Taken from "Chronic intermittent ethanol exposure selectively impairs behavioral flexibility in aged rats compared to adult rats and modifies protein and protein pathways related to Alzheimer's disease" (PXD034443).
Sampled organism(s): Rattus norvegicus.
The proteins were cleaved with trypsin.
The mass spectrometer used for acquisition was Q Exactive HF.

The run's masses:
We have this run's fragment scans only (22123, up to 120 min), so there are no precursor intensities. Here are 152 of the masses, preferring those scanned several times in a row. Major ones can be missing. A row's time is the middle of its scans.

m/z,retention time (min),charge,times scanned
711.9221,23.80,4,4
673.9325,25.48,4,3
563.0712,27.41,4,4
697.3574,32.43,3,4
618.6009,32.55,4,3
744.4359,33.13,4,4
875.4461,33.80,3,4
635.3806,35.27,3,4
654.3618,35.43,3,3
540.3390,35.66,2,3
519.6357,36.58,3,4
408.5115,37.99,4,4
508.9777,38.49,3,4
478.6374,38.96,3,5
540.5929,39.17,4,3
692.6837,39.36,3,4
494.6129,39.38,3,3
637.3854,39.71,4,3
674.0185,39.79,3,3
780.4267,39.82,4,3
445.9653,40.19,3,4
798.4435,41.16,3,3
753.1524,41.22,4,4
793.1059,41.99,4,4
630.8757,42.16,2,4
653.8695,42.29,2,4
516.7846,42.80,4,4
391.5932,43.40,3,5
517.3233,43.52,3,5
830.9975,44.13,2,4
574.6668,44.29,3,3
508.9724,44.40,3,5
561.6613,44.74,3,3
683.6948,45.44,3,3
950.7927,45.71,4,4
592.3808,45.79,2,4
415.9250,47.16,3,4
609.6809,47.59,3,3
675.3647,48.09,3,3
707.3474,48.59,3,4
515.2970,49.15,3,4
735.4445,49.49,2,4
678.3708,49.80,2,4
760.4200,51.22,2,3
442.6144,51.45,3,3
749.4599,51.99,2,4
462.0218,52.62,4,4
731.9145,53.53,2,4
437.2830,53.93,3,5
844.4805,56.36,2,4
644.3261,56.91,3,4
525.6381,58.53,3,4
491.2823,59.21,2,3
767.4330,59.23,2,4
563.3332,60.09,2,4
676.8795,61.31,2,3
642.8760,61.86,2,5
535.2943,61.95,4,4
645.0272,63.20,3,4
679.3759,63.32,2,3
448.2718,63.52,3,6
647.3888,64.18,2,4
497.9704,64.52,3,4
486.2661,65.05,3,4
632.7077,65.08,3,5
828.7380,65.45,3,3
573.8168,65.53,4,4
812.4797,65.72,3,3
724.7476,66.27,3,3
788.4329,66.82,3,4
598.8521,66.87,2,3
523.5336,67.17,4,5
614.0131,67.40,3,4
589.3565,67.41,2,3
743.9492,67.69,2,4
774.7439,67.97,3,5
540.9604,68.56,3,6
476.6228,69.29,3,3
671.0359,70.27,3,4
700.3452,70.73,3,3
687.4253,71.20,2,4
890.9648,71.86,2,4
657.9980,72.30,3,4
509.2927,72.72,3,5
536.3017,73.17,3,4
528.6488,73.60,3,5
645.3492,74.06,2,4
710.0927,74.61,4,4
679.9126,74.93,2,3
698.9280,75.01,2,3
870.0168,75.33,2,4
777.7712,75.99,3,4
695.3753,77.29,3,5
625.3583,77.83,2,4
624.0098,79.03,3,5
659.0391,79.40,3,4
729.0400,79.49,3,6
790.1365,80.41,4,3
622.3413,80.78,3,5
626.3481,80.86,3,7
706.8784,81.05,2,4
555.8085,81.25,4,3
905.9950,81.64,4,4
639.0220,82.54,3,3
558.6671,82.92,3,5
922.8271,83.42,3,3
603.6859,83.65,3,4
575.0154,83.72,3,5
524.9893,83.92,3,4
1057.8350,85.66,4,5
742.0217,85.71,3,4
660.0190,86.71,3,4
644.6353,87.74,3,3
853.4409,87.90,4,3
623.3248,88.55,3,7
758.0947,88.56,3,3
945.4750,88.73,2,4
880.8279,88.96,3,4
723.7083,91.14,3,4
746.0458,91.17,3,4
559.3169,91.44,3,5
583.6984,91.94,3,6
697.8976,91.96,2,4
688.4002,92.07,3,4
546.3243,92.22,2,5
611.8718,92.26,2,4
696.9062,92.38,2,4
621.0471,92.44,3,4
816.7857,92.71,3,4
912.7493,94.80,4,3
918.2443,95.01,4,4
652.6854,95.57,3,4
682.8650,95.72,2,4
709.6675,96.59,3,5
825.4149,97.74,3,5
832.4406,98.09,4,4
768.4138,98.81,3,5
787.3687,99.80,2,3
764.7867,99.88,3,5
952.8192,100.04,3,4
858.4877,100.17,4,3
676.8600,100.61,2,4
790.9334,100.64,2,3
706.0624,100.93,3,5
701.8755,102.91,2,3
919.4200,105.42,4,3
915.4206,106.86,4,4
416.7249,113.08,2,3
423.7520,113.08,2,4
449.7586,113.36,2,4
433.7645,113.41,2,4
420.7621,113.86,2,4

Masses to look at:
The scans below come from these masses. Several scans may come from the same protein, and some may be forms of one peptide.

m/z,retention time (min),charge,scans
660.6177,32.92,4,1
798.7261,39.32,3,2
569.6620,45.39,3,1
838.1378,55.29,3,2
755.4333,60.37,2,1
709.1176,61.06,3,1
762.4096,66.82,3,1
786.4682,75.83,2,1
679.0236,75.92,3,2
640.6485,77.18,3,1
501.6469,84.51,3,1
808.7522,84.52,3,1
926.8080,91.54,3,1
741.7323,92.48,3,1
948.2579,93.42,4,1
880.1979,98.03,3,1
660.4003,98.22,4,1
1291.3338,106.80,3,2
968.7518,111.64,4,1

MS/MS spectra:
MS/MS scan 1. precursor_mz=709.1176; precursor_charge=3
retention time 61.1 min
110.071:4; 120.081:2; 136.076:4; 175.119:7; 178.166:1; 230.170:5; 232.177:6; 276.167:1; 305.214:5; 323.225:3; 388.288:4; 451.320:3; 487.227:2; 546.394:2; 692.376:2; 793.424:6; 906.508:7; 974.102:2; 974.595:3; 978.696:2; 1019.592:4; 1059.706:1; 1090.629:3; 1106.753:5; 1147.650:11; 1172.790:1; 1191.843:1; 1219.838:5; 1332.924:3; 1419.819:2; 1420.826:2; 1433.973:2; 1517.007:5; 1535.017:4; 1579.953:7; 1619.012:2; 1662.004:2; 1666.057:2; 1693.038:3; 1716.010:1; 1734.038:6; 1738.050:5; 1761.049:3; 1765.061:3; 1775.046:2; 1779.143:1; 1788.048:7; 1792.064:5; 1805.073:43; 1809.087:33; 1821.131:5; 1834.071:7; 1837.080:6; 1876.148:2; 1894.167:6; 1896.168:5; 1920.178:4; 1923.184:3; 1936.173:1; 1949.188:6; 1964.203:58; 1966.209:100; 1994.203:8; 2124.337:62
Ions assigned:
y11	1147.65
y1	175.12
y8	906.51
y12	1579.95
y7	793.42
b5	1106.75
b6	1219.84
intact tag	305.21
b9-H2O	1517.01
b9	1535.02
y9	1019.59
b7	1332.92
y10	1090.63
y13	1693.04
y6	692.38
b2	546.39
b8	1433.97
b10	1666.06
b3	978.70
y2	276.17
a6	1191.84
b11	1779.14
Putative peptide: K(tmtpro)LK(tmtpro)GAILTTMLATR
Certainty: leaning
Not ruled out: (tmtpro)-KLK(tmtpro)GAILTTMLATR - doubtful
Protein: Calcium/calmodulin-dependent protein kinase type II subunit alpha (Camk2a, P11275) (or a close relative)

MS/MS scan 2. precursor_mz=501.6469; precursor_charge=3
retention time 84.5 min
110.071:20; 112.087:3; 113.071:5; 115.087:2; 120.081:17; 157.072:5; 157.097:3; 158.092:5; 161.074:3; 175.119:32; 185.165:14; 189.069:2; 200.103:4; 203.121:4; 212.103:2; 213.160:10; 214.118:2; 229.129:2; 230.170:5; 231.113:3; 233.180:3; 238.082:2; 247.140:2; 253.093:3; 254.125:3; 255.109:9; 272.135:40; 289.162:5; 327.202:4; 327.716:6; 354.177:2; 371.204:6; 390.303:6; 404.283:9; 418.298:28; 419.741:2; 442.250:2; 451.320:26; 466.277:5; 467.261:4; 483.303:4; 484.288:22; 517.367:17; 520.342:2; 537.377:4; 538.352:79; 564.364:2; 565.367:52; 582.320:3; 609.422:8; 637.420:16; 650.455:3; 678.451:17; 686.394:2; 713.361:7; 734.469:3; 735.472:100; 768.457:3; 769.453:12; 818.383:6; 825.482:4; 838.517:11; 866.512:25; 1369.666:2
Ions assigned:
b4	735.47
y2	538.35
b2	565.37
b1	418.30
y1	451.32
b5	866.51
immonium F	120.08
b3	678.45
y3	637.42
a5	838.52
a1	390.30
a2	537.38
y5	825.48
a3	650.46
y4	768.46
internal-GM-CO	161.07
y2-H2O	520.34
internal-GM	189.07
Putative peptide: (tmtpro)-LFIGMVSK(tmtpro)
Certainty: confident
Protein: CUGBP Elav-like family member 2 (Celf2, Q792H5)

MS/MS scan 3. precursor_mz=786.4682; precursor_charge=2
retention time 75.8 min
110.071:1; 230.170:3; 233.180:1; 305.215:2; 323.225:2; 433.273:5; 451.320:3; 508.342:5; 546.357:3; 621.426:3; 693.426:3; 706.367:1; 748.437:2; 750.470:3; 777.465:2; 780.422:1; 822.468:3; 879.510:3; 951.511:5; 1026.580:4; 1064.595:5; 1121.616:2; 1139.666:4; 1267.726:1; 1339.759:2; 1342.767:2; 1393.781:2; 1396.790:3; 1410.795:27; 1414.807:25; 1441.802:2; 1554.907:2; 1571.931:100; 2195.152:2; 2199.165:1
Ions assigned:
precursor	1571.93
b5	951.51
b1	433.27
b6	1064.60
y2	508.34
y6	1026.58
y7	1139.67
y5	879.51
y1	451.32
b4	822.47
b2	546.36
y3	621.43
b3	693.43
y4	750.47
intact tag	305.22
precursor-H2O++	777.47
b7	1121.62
Putative peptide: (tmtpro)-QLFEELGK(tmtpro)
Certainty: confident
Protein: Calcium/calmodulin-dependent protein kinase type II subunit alpha (Camk2a, P11275) (or a close relative)

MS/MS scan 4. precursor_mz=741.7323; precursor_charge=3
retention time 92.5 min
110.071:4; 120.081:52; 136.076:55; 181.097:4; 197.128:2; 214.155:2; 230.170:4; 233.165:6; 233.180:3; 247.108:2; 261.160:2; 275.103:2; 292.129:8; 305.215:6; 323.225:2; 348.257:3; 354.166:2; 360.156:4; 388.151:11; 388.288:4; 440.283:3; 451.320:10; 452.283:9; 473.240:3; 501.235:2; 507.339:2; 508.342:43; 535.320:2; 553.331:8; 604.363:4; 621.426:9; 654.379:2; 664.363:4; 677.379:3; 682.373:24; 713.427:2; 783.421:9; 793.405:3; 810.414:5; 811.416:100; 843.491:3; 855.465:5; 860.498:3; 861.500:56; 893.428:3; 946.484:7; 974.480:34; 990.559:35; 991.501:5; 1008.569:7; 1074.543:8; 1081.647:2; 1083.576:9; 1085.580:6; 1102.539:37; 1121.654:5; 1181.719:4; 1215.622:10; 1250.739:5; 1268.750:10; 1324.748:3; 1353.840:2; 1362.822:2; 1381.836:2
Ions assigned:
b4	811.42
y5	861.50
immonium Y	136.08
immonium F	120.08
y2	508.34
b6	1102.54
y6-H2O	990.56
b5	974.48
b3	682.37
internal-FEE(-h2o)	388.15
y1	451.32
b7	1215.62
b1	452.28
a4	783.42
y3	621.43
internal-YQ	292.13
a6	1074.54
b2	553.33
a5	946.48
y6	1008.57
internal-LF-CO	233.17
intact tag	305.22
y7	1121.65
b3-H2O	664.36
y5-H2O	843.49
b4-H2O	793.41
internal-LF	261.16
internal-LFEE(-h2o)	501.24
b2-H2O	535.32
internal-EE(-h2o)L	354.17
a3	654.38
Putative peptide: (tmtpro)-FTEEYQLFEE(-h2o)LGK(tmtpro)
Certainty: tentative
Not ruled out: (tmtpro)-FTEEYQLFE(-h2o)ELGK(tmtpro) - tentative
Protein: Calcium/calmodulin-dependent protein kinase type II subunit alpha (Camk2a, P11275)

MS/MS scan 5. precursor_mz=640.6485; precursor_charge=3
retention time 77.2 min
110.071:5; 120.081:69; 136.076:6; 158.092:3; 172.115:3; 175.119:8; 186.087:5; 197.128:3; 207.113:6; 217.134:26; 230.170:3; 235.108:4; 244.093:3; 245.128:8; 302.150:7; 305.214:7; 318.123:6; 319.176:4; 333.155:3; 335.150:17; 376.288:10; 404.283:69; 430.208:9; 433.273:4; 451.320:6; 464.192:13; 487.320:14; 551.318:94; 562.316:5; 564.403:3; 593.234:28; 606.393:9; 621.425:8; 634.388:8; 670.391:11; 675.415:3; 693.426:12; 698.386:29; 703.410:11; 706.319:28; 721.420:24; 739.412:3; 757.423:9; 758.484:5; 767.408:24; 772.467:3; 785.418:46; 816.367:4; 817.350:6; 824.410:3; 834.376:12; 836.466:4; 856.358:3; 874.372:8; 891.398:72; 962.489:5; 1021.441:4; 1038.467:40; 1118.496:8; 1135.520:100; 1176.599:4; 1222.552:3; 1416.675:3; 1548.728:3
Ions assigned:
y9	1135.52
b2	551.32
y7	891.40
b1	404.28
immonium F	120.08
b4	785.42
y8	1038.47
b3	698.39
y4	593.23
y5	706.32
internal-PF-CO	217.13
b4-H2O	767.41
b4-CH4SO	721.42
y2	335.15
b2-CH4SO	487.32
y3	464.19
y6	834.38
a3	670.39
a1	376.29
a4	757.42
internal-PFGQ	430.21
y1	175.12
y9-NH3	1118.50
b3-CH4SO	634.39
y7-NH3	874.37
internal-PF	245.13
intact tag	305.21
internal-PFG	302.15
internal-FS-CO	207.11
y2-NH3	318.12
y6-NH3	817.35
internal-GQ	186.09
y6-H2O	816.37
y8-NH3	1021.44
internal-FS	235.11
internal-FGQ	333.16
y10	1222.55
y1-NH3	158.09
Putative peptide: (tmtpro)-VM(ox)FSPFGQIEEC(cam)R
Certainty: confident
Protein: CUGBP Elav-like family member 2 (Celf2, Q792H5)

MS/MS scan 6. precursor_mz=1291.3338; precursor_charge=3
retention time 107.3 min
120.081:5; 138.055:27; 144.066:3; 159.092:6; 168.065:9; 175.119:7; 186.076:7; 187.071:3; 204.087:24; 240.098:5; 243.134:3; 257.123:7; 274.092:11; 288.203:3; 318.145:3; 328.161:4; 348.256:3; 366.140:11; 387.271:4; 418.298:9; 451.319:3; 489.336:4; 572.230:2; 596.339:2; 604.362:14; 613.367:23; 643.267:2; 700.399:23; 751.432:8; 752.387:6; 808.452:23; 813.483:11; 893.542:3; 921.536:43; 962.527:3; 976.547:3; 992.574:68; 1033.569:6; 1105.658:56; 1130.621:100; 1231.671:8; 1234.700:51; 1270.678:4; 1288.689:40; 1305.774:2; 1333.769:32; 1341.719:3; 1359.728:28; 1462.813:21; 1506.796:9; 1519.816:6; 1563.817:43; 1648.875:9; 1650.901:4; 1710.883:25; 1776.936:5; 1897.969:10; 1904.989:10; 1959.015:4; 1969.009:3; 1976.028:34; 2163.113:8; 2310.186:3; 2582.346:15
Ions assigned:
y10	1130.62
b7	992.57
b8	1105.66
b9	1234.70
b6	921.54
y15	1563.82
y12	1288.69
b16	1976.03
b10	1333.77
y13	1359.73
y16	1710.88
y6	700.40
y5	613.37
b5	808.45
b11	1462.81
b3	604.36
y7	813.48
b15	1904.99
b13	1648.88
b1	418.30
y14	1506.80
y11	1231.67
b4	751.43
y1	175.12
internal-QQ	257.12
immonium W	159.09
y9	1033.57
b14	1776.94
immonium F	120.08
b2	489.34
b16-NH3	1959.02
y12-H2O	1270.68
internal-QQA	328.16
y3	387.27
y8	976.55
a6	893.54
y13-H2O	1341.72
internal-AD	187.07
internal-PGY	318.15
internal-IE	243.13
y2	288.20
a10	1305.77
y5-NH3	596.34
Putative peptide: (tmtpro)-LADFGLAIEVEGEQQAWFGFAGTPGYLSPEVLR
Certainty: confident
Protein: Calcium/calmodulin-dependent protein kinase type II subunit alpha (Camk2a, P11275)

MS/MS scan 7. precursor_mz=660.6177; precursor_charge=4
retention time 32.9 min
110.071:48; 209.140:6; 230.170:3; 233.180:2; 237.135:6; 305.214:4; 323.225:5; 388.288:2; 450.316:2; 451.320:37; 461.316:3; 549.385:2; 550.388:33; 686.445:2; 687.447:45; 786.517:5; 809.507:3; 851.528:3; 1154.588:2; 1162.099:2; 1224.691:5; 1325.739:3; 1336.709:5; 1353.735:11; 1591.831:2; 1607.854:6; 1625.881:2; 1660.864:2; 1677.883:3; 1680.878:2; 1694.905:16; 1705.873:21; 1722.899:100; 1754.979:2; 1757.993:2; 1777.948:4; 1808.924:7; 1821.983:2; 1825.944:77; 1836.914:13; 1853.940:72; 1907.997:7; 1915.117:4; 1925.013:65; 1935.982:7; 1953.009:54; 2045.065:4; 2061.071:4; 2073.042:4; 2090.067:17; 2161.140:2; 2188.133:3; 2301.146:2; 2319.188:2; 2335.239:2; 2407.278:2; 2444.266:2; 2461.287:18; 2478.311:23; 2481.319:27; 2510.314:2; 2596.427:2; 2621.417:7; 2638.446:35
Ions assigned:
b12	1722.90
a13	1825.94
b13	1853.94
a14	1925.01
b14	1953.01
immonium H	110.07
y3	687.45
y1	451.32
y2	550.39
b12-NH3	1705.87
b15	2090.07
a12	1694.91
b13-NH3	1836.91
b8	1353.74
b14-NH3	1935.98
internal-VH-CO	209.14
internal-VH	237.14
b8-NH3	1336.71
b7	1224.69
y4	786.52
b15-NH3	2073.04
intact tag	305.21
a8	1325.74
b1	461.32
b4	851.53
y16-H2O	2161.14
b11-NH3	1591.83
Putative peptide: (tmtpro)-RPHRPFEEPTGNMVHVK(tmtpro)
Certainty: confident
Protein: Transmembrane protein 240 (Tmem240, D3ZYD8)

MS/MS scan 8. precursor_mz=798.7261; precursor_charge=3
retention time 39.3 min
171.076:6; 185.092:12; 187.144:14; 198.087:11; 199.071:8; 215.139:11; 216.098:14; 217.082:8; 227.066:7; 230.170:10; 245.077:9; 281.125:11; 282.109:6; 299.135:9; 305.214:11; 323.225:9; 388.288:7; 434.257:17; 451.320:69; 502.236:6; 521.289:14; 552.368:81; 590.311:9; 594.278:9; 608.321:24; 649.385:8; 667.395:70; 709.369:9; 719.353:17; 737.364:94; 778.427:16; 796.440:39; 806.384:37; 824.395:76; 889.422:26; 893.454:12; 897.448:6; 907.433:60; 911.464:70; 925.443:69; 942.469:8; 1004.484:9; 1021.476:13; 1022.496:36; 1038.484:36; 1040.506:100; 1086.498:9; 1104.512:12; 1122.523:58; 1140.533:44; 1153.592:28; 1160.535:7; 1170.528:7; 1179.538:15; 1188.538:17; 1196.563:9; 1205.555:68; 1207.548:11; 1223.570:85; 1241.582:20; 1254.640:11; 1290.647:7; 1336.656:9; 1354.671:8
Ions assigned:
y6	1040.51
b4	737.36
b9-H2O	1223.57
y2	552.37
b5	824.40
y3	667.40
y5	911.46
y1	451.32
b6	925.44
b6-H2O	907.43
b8-H2O	1122.52
b8	1140.53
y4	796.44
b5-H2O	806.38
y6-H2O	1022.50
y7	1153.59
b3	608.32
b9	1241.58
b4-H2O	719.35
b1	434.26
y4-H2O	778.43
internal-TI-CO	187.14
b2	521.29
internal-TN	216.10
b7-H2O	1021.48
y5-H2O	893.45
y8	1254.64
internal-TN-H2O	198.09
internal-TI	215.14
intact tag	305.21
internal-ED	245.08
a4	709.37
b3-H2O	590.31
b10-H2O	1336.66
internal-SE-H2O	199.07
internal-SE	217.08
y3-H2O	649.39
b10	1354.67
internal-ED-H2O	227.07
a6	897.45
Putative peptide: (tmtpro)-ESSESTNTTIEDEDTK(tmtpro)
Certainty: confident
Protein: Calcium/calmodulin-dependent protein kinase type II subunit alpha (Camk2a, P11275)

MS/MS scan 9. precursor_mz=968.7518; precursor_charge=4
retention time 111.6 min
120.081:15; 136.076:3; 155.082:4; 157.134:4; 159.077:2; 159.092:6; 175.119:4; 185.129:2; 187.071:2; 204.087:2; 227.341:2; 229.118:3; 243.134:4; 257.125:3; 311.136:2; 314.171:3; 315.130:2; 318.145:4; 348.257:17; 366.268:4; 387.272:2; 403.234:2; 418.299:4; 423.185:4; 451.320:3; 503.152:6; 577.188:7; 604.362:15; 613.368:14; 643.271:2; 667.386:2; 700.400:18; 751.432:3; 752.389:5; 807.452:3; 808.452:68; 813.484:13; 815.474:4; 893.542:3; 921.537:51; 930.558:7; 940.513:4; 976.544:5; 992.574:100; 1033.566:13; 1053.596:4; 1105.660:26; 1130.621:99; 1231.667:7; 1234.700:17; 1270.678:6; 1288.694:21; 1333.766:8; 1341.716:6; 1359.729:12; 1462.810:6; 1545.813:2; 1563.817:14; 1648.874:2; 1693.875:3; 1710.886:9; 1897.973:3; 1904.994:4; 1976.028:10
The same neutral mass as scan 6, in a different charge state, but 4 min later. Shared peaks include that scan's y8, y9, y10, y11, y12, y13, y15 and y16.
Ions assigned:
b7	992.57
y10	1130.62
b5	808.45
b6	921.54
b8	1105.66
y12	1288.69
y6	700.40
b9	1234.70
immonium F	120.08
b3	604.36
y15	1563.82
y5	613.37
y9	1033.57
y7	813.48
y13	1359.73
b16	1976.03
y16	1710.89
b10	1333.77
y11	1231.67
immonium W	159.09
y12-H2O	1270.68
y13-H2O	1341.72
b11	1462.81
y8	976.54
b1	418.30
internal-PGY	318.15
internal-PG	155.08
internal-IE	243.13
y1	175.12
b15	1904.99
internal-LA-CO	157.13
immonium Y	136.08
internal-EV	229.12
internal-AIE	314.17
b4	751.43
internal-QQ	257.13
a6	893.54
internal-LA	185.13
internal-GT	159.08
y15-H2O	1545.81
b13	1648.87
y3	387.27
internal-GEQ	315.13
internal-AD	187.07
Putative peptide: (tmtpro)-LADFGLAIEVEGEQQAWFGFAGTPGYLSPEVLR
Certainty: confident
Protein: Calcium/calmodulin-dependent protein kinase type II subunit alpha (Camk2a, P11275)

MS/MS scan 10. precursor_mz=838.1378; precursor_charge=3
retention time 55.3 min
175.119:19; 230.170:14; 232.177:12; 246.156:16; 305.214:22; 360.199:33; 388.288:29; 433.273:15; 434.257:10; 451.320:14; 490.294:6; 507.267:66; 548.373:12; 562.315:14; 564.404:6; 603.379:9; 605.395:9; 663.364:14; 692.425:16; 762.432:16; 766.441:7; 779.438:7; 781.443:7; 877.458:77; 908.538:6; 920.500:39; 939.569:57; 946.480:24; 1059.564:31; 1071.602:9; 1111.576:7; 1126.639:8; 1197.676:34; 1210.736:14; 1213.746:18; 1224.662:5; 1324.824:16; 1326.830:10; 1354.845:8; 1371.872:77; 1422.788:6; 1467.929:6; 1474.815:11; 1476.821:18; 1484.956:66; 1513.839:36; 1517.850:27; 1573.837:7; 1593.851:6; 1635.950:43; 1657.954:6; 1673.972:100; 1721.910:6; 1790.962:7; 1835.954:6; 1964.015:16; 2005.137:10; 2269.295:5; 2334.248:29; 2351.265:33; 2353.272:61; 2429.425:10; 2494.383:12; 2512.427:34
Ions assigned:
b5	877.46
y6	1371.87
y4	507.27
y7	1484.96
y5	939.57
y8	1635.95
y3	360.20
intact tag	305.21
y1	175.12
b4	762.43
y2	246.16
b1	433.27
b3	663.36
b2	562.32
y6-NH3	1354.85
b8	1573.84
y7-NH3	1467.93
Putative peptide: (tmtpro)-QETVDC(triox)LK(tmtpro)K(tmtpro)FNAR
Certainty: fairly confident
Protein: Calcium/calmodulin-dependent protein kinase type II subunit alpha (Camk2a, P11275) (or a close relative)

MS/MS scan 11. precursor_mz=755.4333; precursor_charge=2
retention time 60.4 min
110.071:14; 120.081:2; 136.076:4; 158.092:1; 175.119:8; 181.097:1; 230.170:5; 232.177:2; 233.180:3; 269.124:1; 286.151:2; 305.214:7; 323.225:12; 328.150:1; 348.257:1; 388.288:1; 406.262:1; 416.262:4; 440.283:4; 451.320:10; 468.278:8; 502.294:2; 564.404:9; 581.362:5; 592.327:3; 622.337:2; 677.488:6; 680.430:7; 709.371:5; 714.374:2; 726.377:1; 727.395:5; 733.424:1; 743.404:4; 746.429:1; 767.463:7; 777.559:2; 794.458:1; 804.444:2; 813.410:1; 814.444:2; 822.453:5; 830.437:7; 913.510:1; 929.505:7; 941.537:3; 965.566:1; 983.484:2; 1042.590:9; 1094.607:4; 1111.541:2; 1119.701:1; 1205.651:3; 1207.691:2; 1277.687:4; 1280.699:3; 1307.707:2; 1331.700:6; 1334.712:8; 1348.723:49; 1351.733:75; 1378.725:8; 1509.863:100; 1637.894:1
Ions assigned:
precursor	1509.86
y9	1042.59
y1	175.12
b1	468.28
b4	767.46
y7	830.44
y8	929.51
b3	680.43
intact tag	305.21
b2	581.36
y6	743.40
b7	1094.61
y3	416.26
immonium Y	136.08
a1	440.28
b8	1207.69
y2-NH3	286.15
y6-NH3	726.38
precursor-H2O++	746.43
y7-NH3	813.41
b6	965.57
y1-NH3	158.09
Putative peptide: (tmtpro)-YLVSPTEIQR
Certainty: confident
Protein: Syntaxin binding protein 5L (Stxbp5l, D3ZU84)

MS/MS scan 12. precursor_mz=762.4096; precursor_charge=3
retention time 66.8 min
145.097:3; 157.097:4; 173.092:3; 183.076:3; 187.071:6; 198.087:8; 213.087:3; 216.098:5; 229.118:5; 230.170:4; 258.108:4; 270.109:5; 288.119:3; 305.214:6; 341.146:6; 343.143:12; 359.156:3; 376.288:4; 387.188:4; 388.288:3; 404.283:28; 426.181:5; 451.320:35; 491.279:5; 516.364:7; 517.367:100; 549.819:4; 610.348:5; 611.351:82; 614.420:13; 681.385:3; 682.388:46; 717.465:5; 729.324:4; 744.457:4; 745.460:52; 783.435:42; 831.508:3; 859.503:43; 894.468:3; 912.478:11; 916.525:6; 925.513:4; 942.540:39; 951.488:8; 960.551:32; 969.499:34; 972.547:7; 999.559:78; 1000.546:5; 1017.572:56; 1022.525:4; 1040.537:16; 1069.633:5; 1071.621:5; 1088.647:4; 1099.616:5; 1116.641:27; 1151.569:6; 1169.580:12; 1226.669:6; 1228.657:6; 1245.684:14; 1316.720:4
Ions assigned:
b2	517.37
y2	611.35
b7-H2O	999.56
b7	1017.57
b4	745.46
y3	682.39
b5	859.50
y4	783.44
b6-H2O	942.54
y1	451.32
y6	969.50
b6	960.55
b1	404.28
b8	1116.64
y7	1040.54
b9	1245.68
b3	614.42
y8	1169.58
internal-PMN	343.14
y5	912.48
y6-H2O	951.49
internal-NT-H2O	198.09
internal-GE	187.07
intact tag	305.21
y8-H2O	1151.57
b9-NH3	1228.66
b7-NH3	1000.55
b8-NH3	1099.62
internal-GET-H2O	270.11
internal-NT	216.10
internal-VE	229.12
a4	717.47
a8	1088.65
a1	376.29
internal-EAG	258.11
y7-H2O	1022.53
b10	1316.72
internal-GV	157.10
internal-TGVE	387.19
y5-H2O	894.47
internal-TA-CO	145.10
internal-GET	288.12
internal-AGET	359.16
a5	831.51
internal-TA	173.09
Putative peptide: (tmtpro)-VLPMNTGVEAGETAC(cam)K(tmtpro)
Certainty: confident
Protein: Ornithine aminotransferase, mitochondrial (Oat, P04182)

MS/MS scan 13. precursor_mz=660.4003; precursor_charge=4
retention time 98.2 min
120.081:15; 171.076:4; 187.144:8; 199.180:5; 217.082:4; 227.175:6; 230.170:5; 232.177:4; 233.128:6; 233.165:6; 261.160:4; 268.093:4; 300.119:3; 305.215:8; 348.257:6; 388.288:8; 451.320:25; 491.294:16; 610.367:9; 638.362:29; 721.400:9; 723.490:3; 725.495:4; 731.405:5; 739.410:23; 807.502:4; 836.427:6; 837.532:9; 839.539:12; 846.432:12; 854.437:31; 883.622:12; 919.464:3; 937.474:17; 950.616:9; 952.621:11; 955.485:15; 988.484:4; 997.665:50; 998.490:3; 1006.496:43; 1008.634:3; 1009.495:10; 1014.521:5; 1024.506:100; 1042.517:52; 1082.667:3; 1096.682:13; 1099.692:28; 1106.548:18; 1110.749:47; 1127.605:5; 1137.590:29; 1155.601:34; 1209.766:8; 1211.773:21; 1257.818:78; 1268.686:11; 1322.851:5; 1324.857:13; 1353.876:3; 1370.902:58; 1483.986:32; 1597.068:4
Ions assigned:
b6-H2O	1024.51
y5	1257.82
y6	1370.90
b6	1042.52
y3	997.67
y4	1110.75
b7	1155.60
y7	1483.99
b4	854.44
b7-H2O	1137.59
b2	638.36
y1	451.32
b3	739.41
b5-H2O	937.47
b1	491.29
immonium F	120.08
b5	955.49
y2	883.62
b8	1268.69
b3-H2O	721.40
a2	610.37
intact tag	305.22
b4-H2O	836.43
internal-LF-CO	233.17
internal-II	227.18
internal-II-CO	199.18
a6	1014.52
a7	1127.61
internal-LF	261.16
y8	1597.07
internal-TD	217.08
internal-FLNK(tmtpro)	807.50
y6-NH3	1353.88
Putative peptide: (tmtpro)-WFTDTSIILFLNK(tmtpro)K(tmtpro)
Certainty: confident
Protein: Guanine nucleotide-binding protein G(i) subunit alpha-2 (Gnai2, P04897) (or a close relative)

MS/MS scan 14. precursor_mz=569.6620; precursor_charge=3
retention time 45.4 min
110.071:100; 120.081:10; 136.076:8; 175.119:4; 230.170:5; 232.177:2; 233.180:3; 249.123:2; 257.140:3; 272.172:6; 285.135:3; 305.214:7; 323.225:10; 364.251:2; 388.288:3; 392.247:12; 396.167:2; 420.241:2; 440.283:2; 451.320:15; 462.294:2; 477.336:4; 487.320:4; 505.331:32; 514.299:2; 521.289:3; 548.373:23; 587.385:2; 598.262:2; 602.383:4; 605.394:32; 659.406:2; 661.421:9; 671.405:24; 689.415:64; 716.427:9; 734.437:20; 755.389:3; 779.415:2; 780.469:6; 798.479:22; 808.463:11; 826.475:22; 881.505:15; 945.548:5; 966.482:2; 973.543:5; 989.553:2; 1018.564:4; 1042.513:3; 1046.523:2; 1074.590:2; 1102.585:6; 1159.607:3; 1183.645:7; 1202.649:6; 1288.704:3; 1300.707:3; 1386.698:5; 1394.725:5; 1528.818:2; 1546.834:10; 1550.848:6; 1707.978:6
Ions assigned:
immonium H	110.07
b4	689.42
b2	505.33
y3	605.39
b4-H2O	671.41
y2	548.37
a5	798.48
b5	826.48
y4	734.44
y1	451.32
y5	881.51
b1	392.25
b5-H2O	808.46
immonium F	120.08
y4-H2O	716.43
a4	661.42
intact tag	305.21
b7	1102.59
y8	1202.65
b6	973.54
a6	945.55
b3	602.38
y6	1018.56
a2	477.34
b2-H2O	487.32
b8	1159.61
internal-HF	285.14
internal-HF-CO	257.14
a7	1074.59
a1	364.25
internal-PSHFE	598.26
y3-H2O	587.39
Putative peptide: (tmtpro)-SLPSHFEGPK(tmtpro)
Certainty: confident
Protein: Serine/threonine-protein kinase LMTK2 (Lmtk2, D3ZBH5)

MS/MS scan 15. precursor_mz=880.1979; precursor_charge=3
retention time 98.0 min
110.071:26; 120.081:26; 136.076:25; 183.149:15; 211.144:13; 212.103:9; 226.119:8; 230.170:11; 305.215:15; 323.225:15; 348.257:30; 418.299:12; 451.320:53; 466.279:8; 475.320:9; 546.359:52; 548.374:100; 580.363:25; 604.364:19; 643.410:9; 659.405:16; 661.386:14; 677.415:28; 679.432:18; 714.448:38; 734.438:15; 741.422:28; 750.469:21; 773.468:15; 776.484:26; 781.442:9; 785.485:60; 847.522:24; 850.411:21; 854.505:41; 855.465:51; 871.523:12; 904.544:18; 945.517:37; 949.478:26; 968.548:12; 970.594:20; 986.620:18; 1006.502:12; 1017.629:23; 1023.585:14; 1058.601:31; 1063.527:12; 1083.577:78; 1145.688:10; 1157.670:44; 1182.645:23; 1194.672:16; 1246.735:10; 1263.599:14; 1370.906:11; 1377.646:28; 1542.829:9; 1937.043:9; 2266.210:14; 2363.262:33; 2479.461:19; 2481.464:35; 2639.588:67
Ions assigned:
y1	451.32
immonium F	120.08
intact tag	305.22
y6	1370.91
Putative peptide: (tmtpro)-WFTDTSIILFLNK(tmtpro)K(tmtpro)
Certainty: tentative
Not ruled out: (tmtpro)-GLEVLPSQK(tmtpro)GSSGIQPK(tmtpro) as its M+1 isotope - doubtful
Protein: Guanine nucleotide-binding protein G(i) subunit alpha-2 (Gnai2, P04897) (or a close relative), if the peptide is right

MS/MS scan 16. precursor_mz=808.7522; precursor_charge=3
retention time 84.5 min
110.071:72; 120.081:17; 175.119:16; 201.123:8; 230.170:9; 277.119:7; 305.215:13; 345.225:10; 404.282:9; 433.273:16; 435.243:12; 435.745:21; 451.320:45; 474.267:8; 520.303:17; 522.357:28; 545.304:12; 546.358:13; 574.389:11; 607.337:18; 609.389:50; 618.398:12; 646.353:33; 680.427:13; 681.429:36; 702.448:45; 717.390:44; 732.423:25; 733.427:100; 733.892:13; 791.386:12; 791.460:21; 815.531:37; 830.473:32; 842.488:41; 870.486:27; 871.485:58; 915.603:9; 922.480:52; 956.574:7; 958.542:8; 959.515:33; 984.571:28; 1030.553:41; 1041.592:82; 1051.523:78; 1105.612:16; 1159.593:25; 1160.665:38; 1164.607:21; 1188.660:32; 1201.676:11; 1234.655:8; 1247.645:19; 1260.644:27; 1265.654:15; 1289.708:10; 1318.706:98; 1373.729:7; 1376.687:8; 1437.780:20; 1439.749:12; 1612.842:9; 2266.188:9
Ions assigned:
b8	1051.52
b7	922.48
y7	717.39
y10	1030.55
y6	646.35
y9	959.52
y8	830.47
y12	1260.64
y11	1159.59
b9	1164.61
b10-H2O	1247.65
b4	607.34
b3	520.30
y1	175.12
b10	1265.65
intact tag	305.22
b6-H2O	791.39
y5	545.30
y3	345.23
b11-H2O	1376.69
y4	474.27
y13	1373.73
Putative peptide: (tmtpro)-GSASSDLELTEAELATAEAVR
Certainty: confident
Protein: Cytosolic 10-formyltetrahydrofolate dehydrogenase (Aldh1l1, P28037)

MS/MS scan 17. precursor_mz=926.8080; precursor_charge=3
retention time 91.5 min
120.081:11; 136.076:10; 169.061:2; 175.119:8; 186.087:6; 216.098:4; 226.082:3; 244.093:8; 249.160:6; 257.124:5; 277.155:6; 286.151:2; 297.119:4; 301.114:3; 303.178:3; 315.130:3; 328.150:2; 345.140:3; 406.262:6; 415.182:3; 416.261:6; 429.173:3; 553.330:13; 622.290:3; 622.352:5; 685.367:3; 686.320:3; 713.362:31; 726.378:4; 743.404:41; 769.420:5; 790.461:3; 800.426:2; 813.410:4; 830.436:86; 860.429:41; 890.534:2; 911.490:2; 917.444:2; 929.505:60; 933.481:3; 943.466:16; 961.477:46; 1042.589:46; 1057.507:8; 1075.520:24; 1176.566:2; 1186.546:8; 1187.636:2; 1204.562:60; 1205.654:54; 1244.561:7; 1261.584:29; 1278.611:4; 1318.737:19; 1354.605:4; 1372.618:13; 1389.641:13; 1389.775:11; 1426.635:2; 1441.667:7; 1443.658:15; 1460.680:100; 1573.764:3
Compared with scan 11, the neutral mass is about 1268.55 Da heavier. Recurring here: scan 11's y1, y3, y6, y7, y8 and y9.
Ions assigned:
b10	1460.68
y7	830.44
y8	929.51
b7	1204.56
y10	1205.65
b5	961.48
y9	1042.59
y6	743.40
b4	860.43
b3	713.36
b8	1261.58
b6	1075.52
y11	1318.74
b5-H2O	943.47
b10-NH3	1443.66
b9	1389.64
b9-NH3	1372.62
b2	553.33
y12	1389.78
immonium F	120.08
immonium Y	136.08
b6-H2O	1057.51
b7-H2O	1186.55
internal-NE	244.09
y1	175.12
b8-NH3	1244.56
internal-LY	277.16
internal-GQ	186.09
y3	416.26
internal-LY-CO	249.16
b1	406.26
internal-GQA	257.12
y7-NH3	813.41
internal-TN	216.10
y6-NH3	726.38
internal-EGQ-H2O	297.12
internal-TNE	345.14
internal-EGQ	315.13
a5	933.48
internal-NEGQ	429.17
b11	1573.76
internal-NE-H2O	226.08
y2	303.18
a3	685.37
internal-NEG	301.11
internal-SPTE	415.18
a7	1176.57
y8-H2O	911.49
internal-PTE	328.15
y2-NH3	286.15
y10-H2O	1187.64
Putative peptide: (tmtpro)-TFC(cam)FTNEGQALYLVSPTEIQR
Certainty: confident
Protein: Syntaxin binding protein 5L (Stxbp5l, D3ZU84)

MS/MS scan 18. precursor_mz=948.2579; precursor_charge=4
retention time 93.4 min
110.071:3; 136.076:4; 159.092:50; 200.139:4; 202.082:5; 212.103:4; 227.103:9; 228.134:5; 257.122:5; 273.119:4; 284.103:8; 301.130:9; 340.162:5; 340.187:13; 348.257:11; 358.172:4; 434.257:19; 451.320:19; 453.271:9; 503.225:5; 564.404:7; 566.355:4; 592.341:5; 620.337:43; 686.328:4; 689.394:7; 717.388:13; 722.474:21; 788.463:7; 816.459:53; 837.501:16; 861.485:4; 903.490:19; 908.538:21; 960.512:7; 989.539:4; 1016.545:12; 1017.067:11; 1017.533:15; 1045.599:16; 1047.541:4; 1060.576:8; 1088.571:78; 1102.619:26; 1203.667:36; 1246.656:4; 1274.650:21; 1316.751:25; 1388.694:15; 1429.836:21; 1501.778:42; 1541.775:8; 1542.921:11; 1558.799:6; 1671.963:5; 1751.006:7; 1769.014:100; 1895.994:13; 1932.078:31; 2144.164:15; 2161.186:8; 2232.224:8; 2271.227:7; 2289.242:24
Ions assigned:
y14	1769.01
b8	1088.57
b4	816.46
immonium W	159.09
b2	620.34
b11	1501.78
y9	1203.67
y15	1932.08
y8	1102.62
y10	1316.75
y19	2289.24
b9	1274.65
y11	1429.84
y4	722.47
y6	908.54
b5	903.49
b1	434.26
y1	451.32
y5	837.50
y7	1045.60
b7	1017.53
y17-NH3	2144.16
b10	1388.69
b3	717.39
internal-PEI	340.19
y16++	1017.07
y12	1542.92
internal-WN	301.13
internal-PEII	453.27
internal-PE	227.10
a8	1060.58
y18	2232.22
y17	2161.19
b12-NH3	1541.78
y14-H2O	1751.01
b6	960.51
y2	564.40
a4	788.46
y19-H2O	2271.23
a3	689.39
b12	1558.80
a2	592.34
internal-NL	228.13
internal-SGG	202.08
y13	1671.96
internal-GAQ	257.12
immonium Y	136.08
a9	1246.66
a7	989.54
internal-GAQT	358.17
internal-SGGA	273.12
internal-NL-CO	200.14
internal-PEIII	566.36
immonium H	110.07
Putative peptide: (tmtpro)-EWPVSGGAWNLGAQTYPEIIITGHADGTIK(tmtpro)
Certainty: confident
Protein: Syntaxin binding protein 5L (Stxbp5l, D3ZU84)

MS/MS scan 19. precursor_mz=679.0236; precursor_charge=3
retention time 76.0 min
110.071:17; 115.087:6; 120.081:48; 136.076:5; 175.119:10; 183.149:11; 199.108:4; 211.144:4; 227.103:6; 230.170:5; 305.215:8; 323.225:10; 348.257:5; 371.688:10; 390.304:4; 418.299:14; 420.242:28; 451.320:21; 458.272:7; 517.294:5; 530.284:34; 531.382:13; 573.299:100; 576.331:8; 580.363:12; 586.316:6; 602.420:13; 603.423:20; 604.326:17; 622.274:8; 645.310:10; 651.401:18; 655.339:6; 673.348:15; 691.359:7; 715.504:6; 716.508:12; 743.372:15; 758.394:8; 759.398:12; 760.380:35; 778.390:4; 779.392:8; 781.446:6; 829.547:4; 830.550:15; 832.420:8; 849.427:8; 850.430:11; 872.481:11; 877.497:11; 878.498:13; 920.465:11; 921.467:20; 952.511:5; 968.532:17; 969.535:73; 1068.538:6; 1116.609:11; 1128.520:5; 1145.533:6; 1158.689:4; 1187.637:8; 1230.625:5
Ions assigned:
immonium F	120.08
b5-H2O	760.38
y4	530.28
b1	420.24
immonium H	110.07
y8	968.53
b3	604.33
precursor-NH3+++	673.35
b7	920.47
y5	645.31
y1	175.12
y6	758.39
a3	576.33
b6	849.43
intact tag	305.22
b4	691.36
b3-H2O	586.32
b2	517.29
b5	778.39
Putative peptide: (tmtpro)-DPSSSAAFPILDHFAR
Certainty: confident
Protein: Serine/threonine-protein kinase LMTK2 (Lmtk2, D3ZBH5)
Looks chimeric with: (tmtpro)-IIAINVNDPEAEK(tmtpro) [z=3] - y1 451.32, b2 531.38, y2 580.36, b3 602.42, y3 651.40, b4 715.50, b5 829.55, y5 877.50

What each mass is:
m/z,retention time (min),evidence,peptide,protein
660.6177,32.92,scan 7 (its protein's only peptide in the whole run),(tmtpro)-RPHRPFEEPTGNMVHVK(tmtpro),Tmem240 (rests on one peptide)
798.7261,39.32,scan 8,(tmtpro)-ESSESTNTTIEDEDTK(tmtpro),Camk2a
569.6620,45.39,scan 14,(tmtpro)-SLPSHFEGPK(tmtpro),Lmtk2
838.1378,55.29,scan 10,(tmtpro)-QETVDC(triox)LK(tmtpro)K(tmtpro)FNAR,Camk2a (or a close relative)
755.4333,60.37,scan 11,(tmtpro)-YLVSPTEIQR,Stxbp5l
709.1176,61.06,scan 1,K(tmtpro)LK(tmtpro)GAILTTMLATR (site uncertain),Camk2a (or a close relative)
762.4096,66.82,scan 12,(tmtpro)-VLPMNTGVEAGETAC(cam)K(tmtpro),Oat
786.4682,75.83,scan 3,(tmtpro)-QLFEELGK(tmtpro),Camk2a (or a close relative)
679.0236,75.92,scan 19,(tmtpro)-DPSSSAAFPILDHFAR,Lmtk2
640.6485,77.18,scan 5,(tmtpro)-VM(ox)FSPFGQIEEC(cam)R,Celf2
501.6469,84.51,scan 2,(tmtpro)-LFIGMVSK(tmtpro),Celf2
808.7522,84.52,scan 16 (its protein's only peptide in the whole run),(tmtpro)-GSASSDLELTEAELATAEAVR,Aldh1l1 (rests on one peptide)
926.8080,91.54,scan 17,(tmtpro)-TFC(cam)FTNEGQALYLVSPTEIQR,Stxbp5l
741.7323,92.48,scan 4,(tmtpro)-FTEEYQLFEE(-h2o)LGK(tmtpro) (site uncertain),Camk2a
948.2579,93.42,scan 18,(tmtpro)-EWPVSGGAWNLGAQTYPEIIITGHADGTIK(tmtpro),Stxbp5l
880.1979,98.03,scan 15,(tmtpro)-WFTDTSIILFLNK(tmtpro)K(tmtpro) (uncertain),"Gnai2 (or a close relative), if the peptide is right"
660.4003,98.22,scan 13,(tmtpro)-WFTDTSIILFLNK(tmtpro)K(tmtpro),Gnai2 (or a close relative)
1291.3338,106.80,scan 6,(tmtpro)-LADFGLAIEVEGEQQAWFGFAGTPGYLSPEVLR,Camk2a
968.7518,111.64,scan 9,(tmtpro)-LADFGLAIEVEGEQQAWFGFAGTPGYLSPEVLR,Camk2a

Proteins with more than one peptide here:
- Scans 1, 3, 4, 6, 8, 9 and 10: 6 peptides of Calcium/calmodulin-dependent protein kinase type II subunit alpha (Camk2a, P11275). These scans cover residues 9-21, 154-186, 284-296, 298-311 and 329-344 of its 478 residues. 3 of the peptides could also come from a close relative.
- Scans 2 and 5: 2 peptides of CUGBP Elav-like family member 2 (Celf2, Q792H5). These scans cover residues 134-141 and 150-162 of its 508 residues.
- Scans 11, 17 and 18: 3 peptides of Syntaxin binding protein 5L (Stxbp5l, D3ZU84). These scans cover residues 444-473 and 1029-1049 of its 1185 residues.
- Scans 14 and 19: 2 peptides of Serine/threonine-protein kinase LMTK2 (Lmtk2, D3ZBH5). These scans cover residues 437-452 and 1375-1384 of its 1631 residues.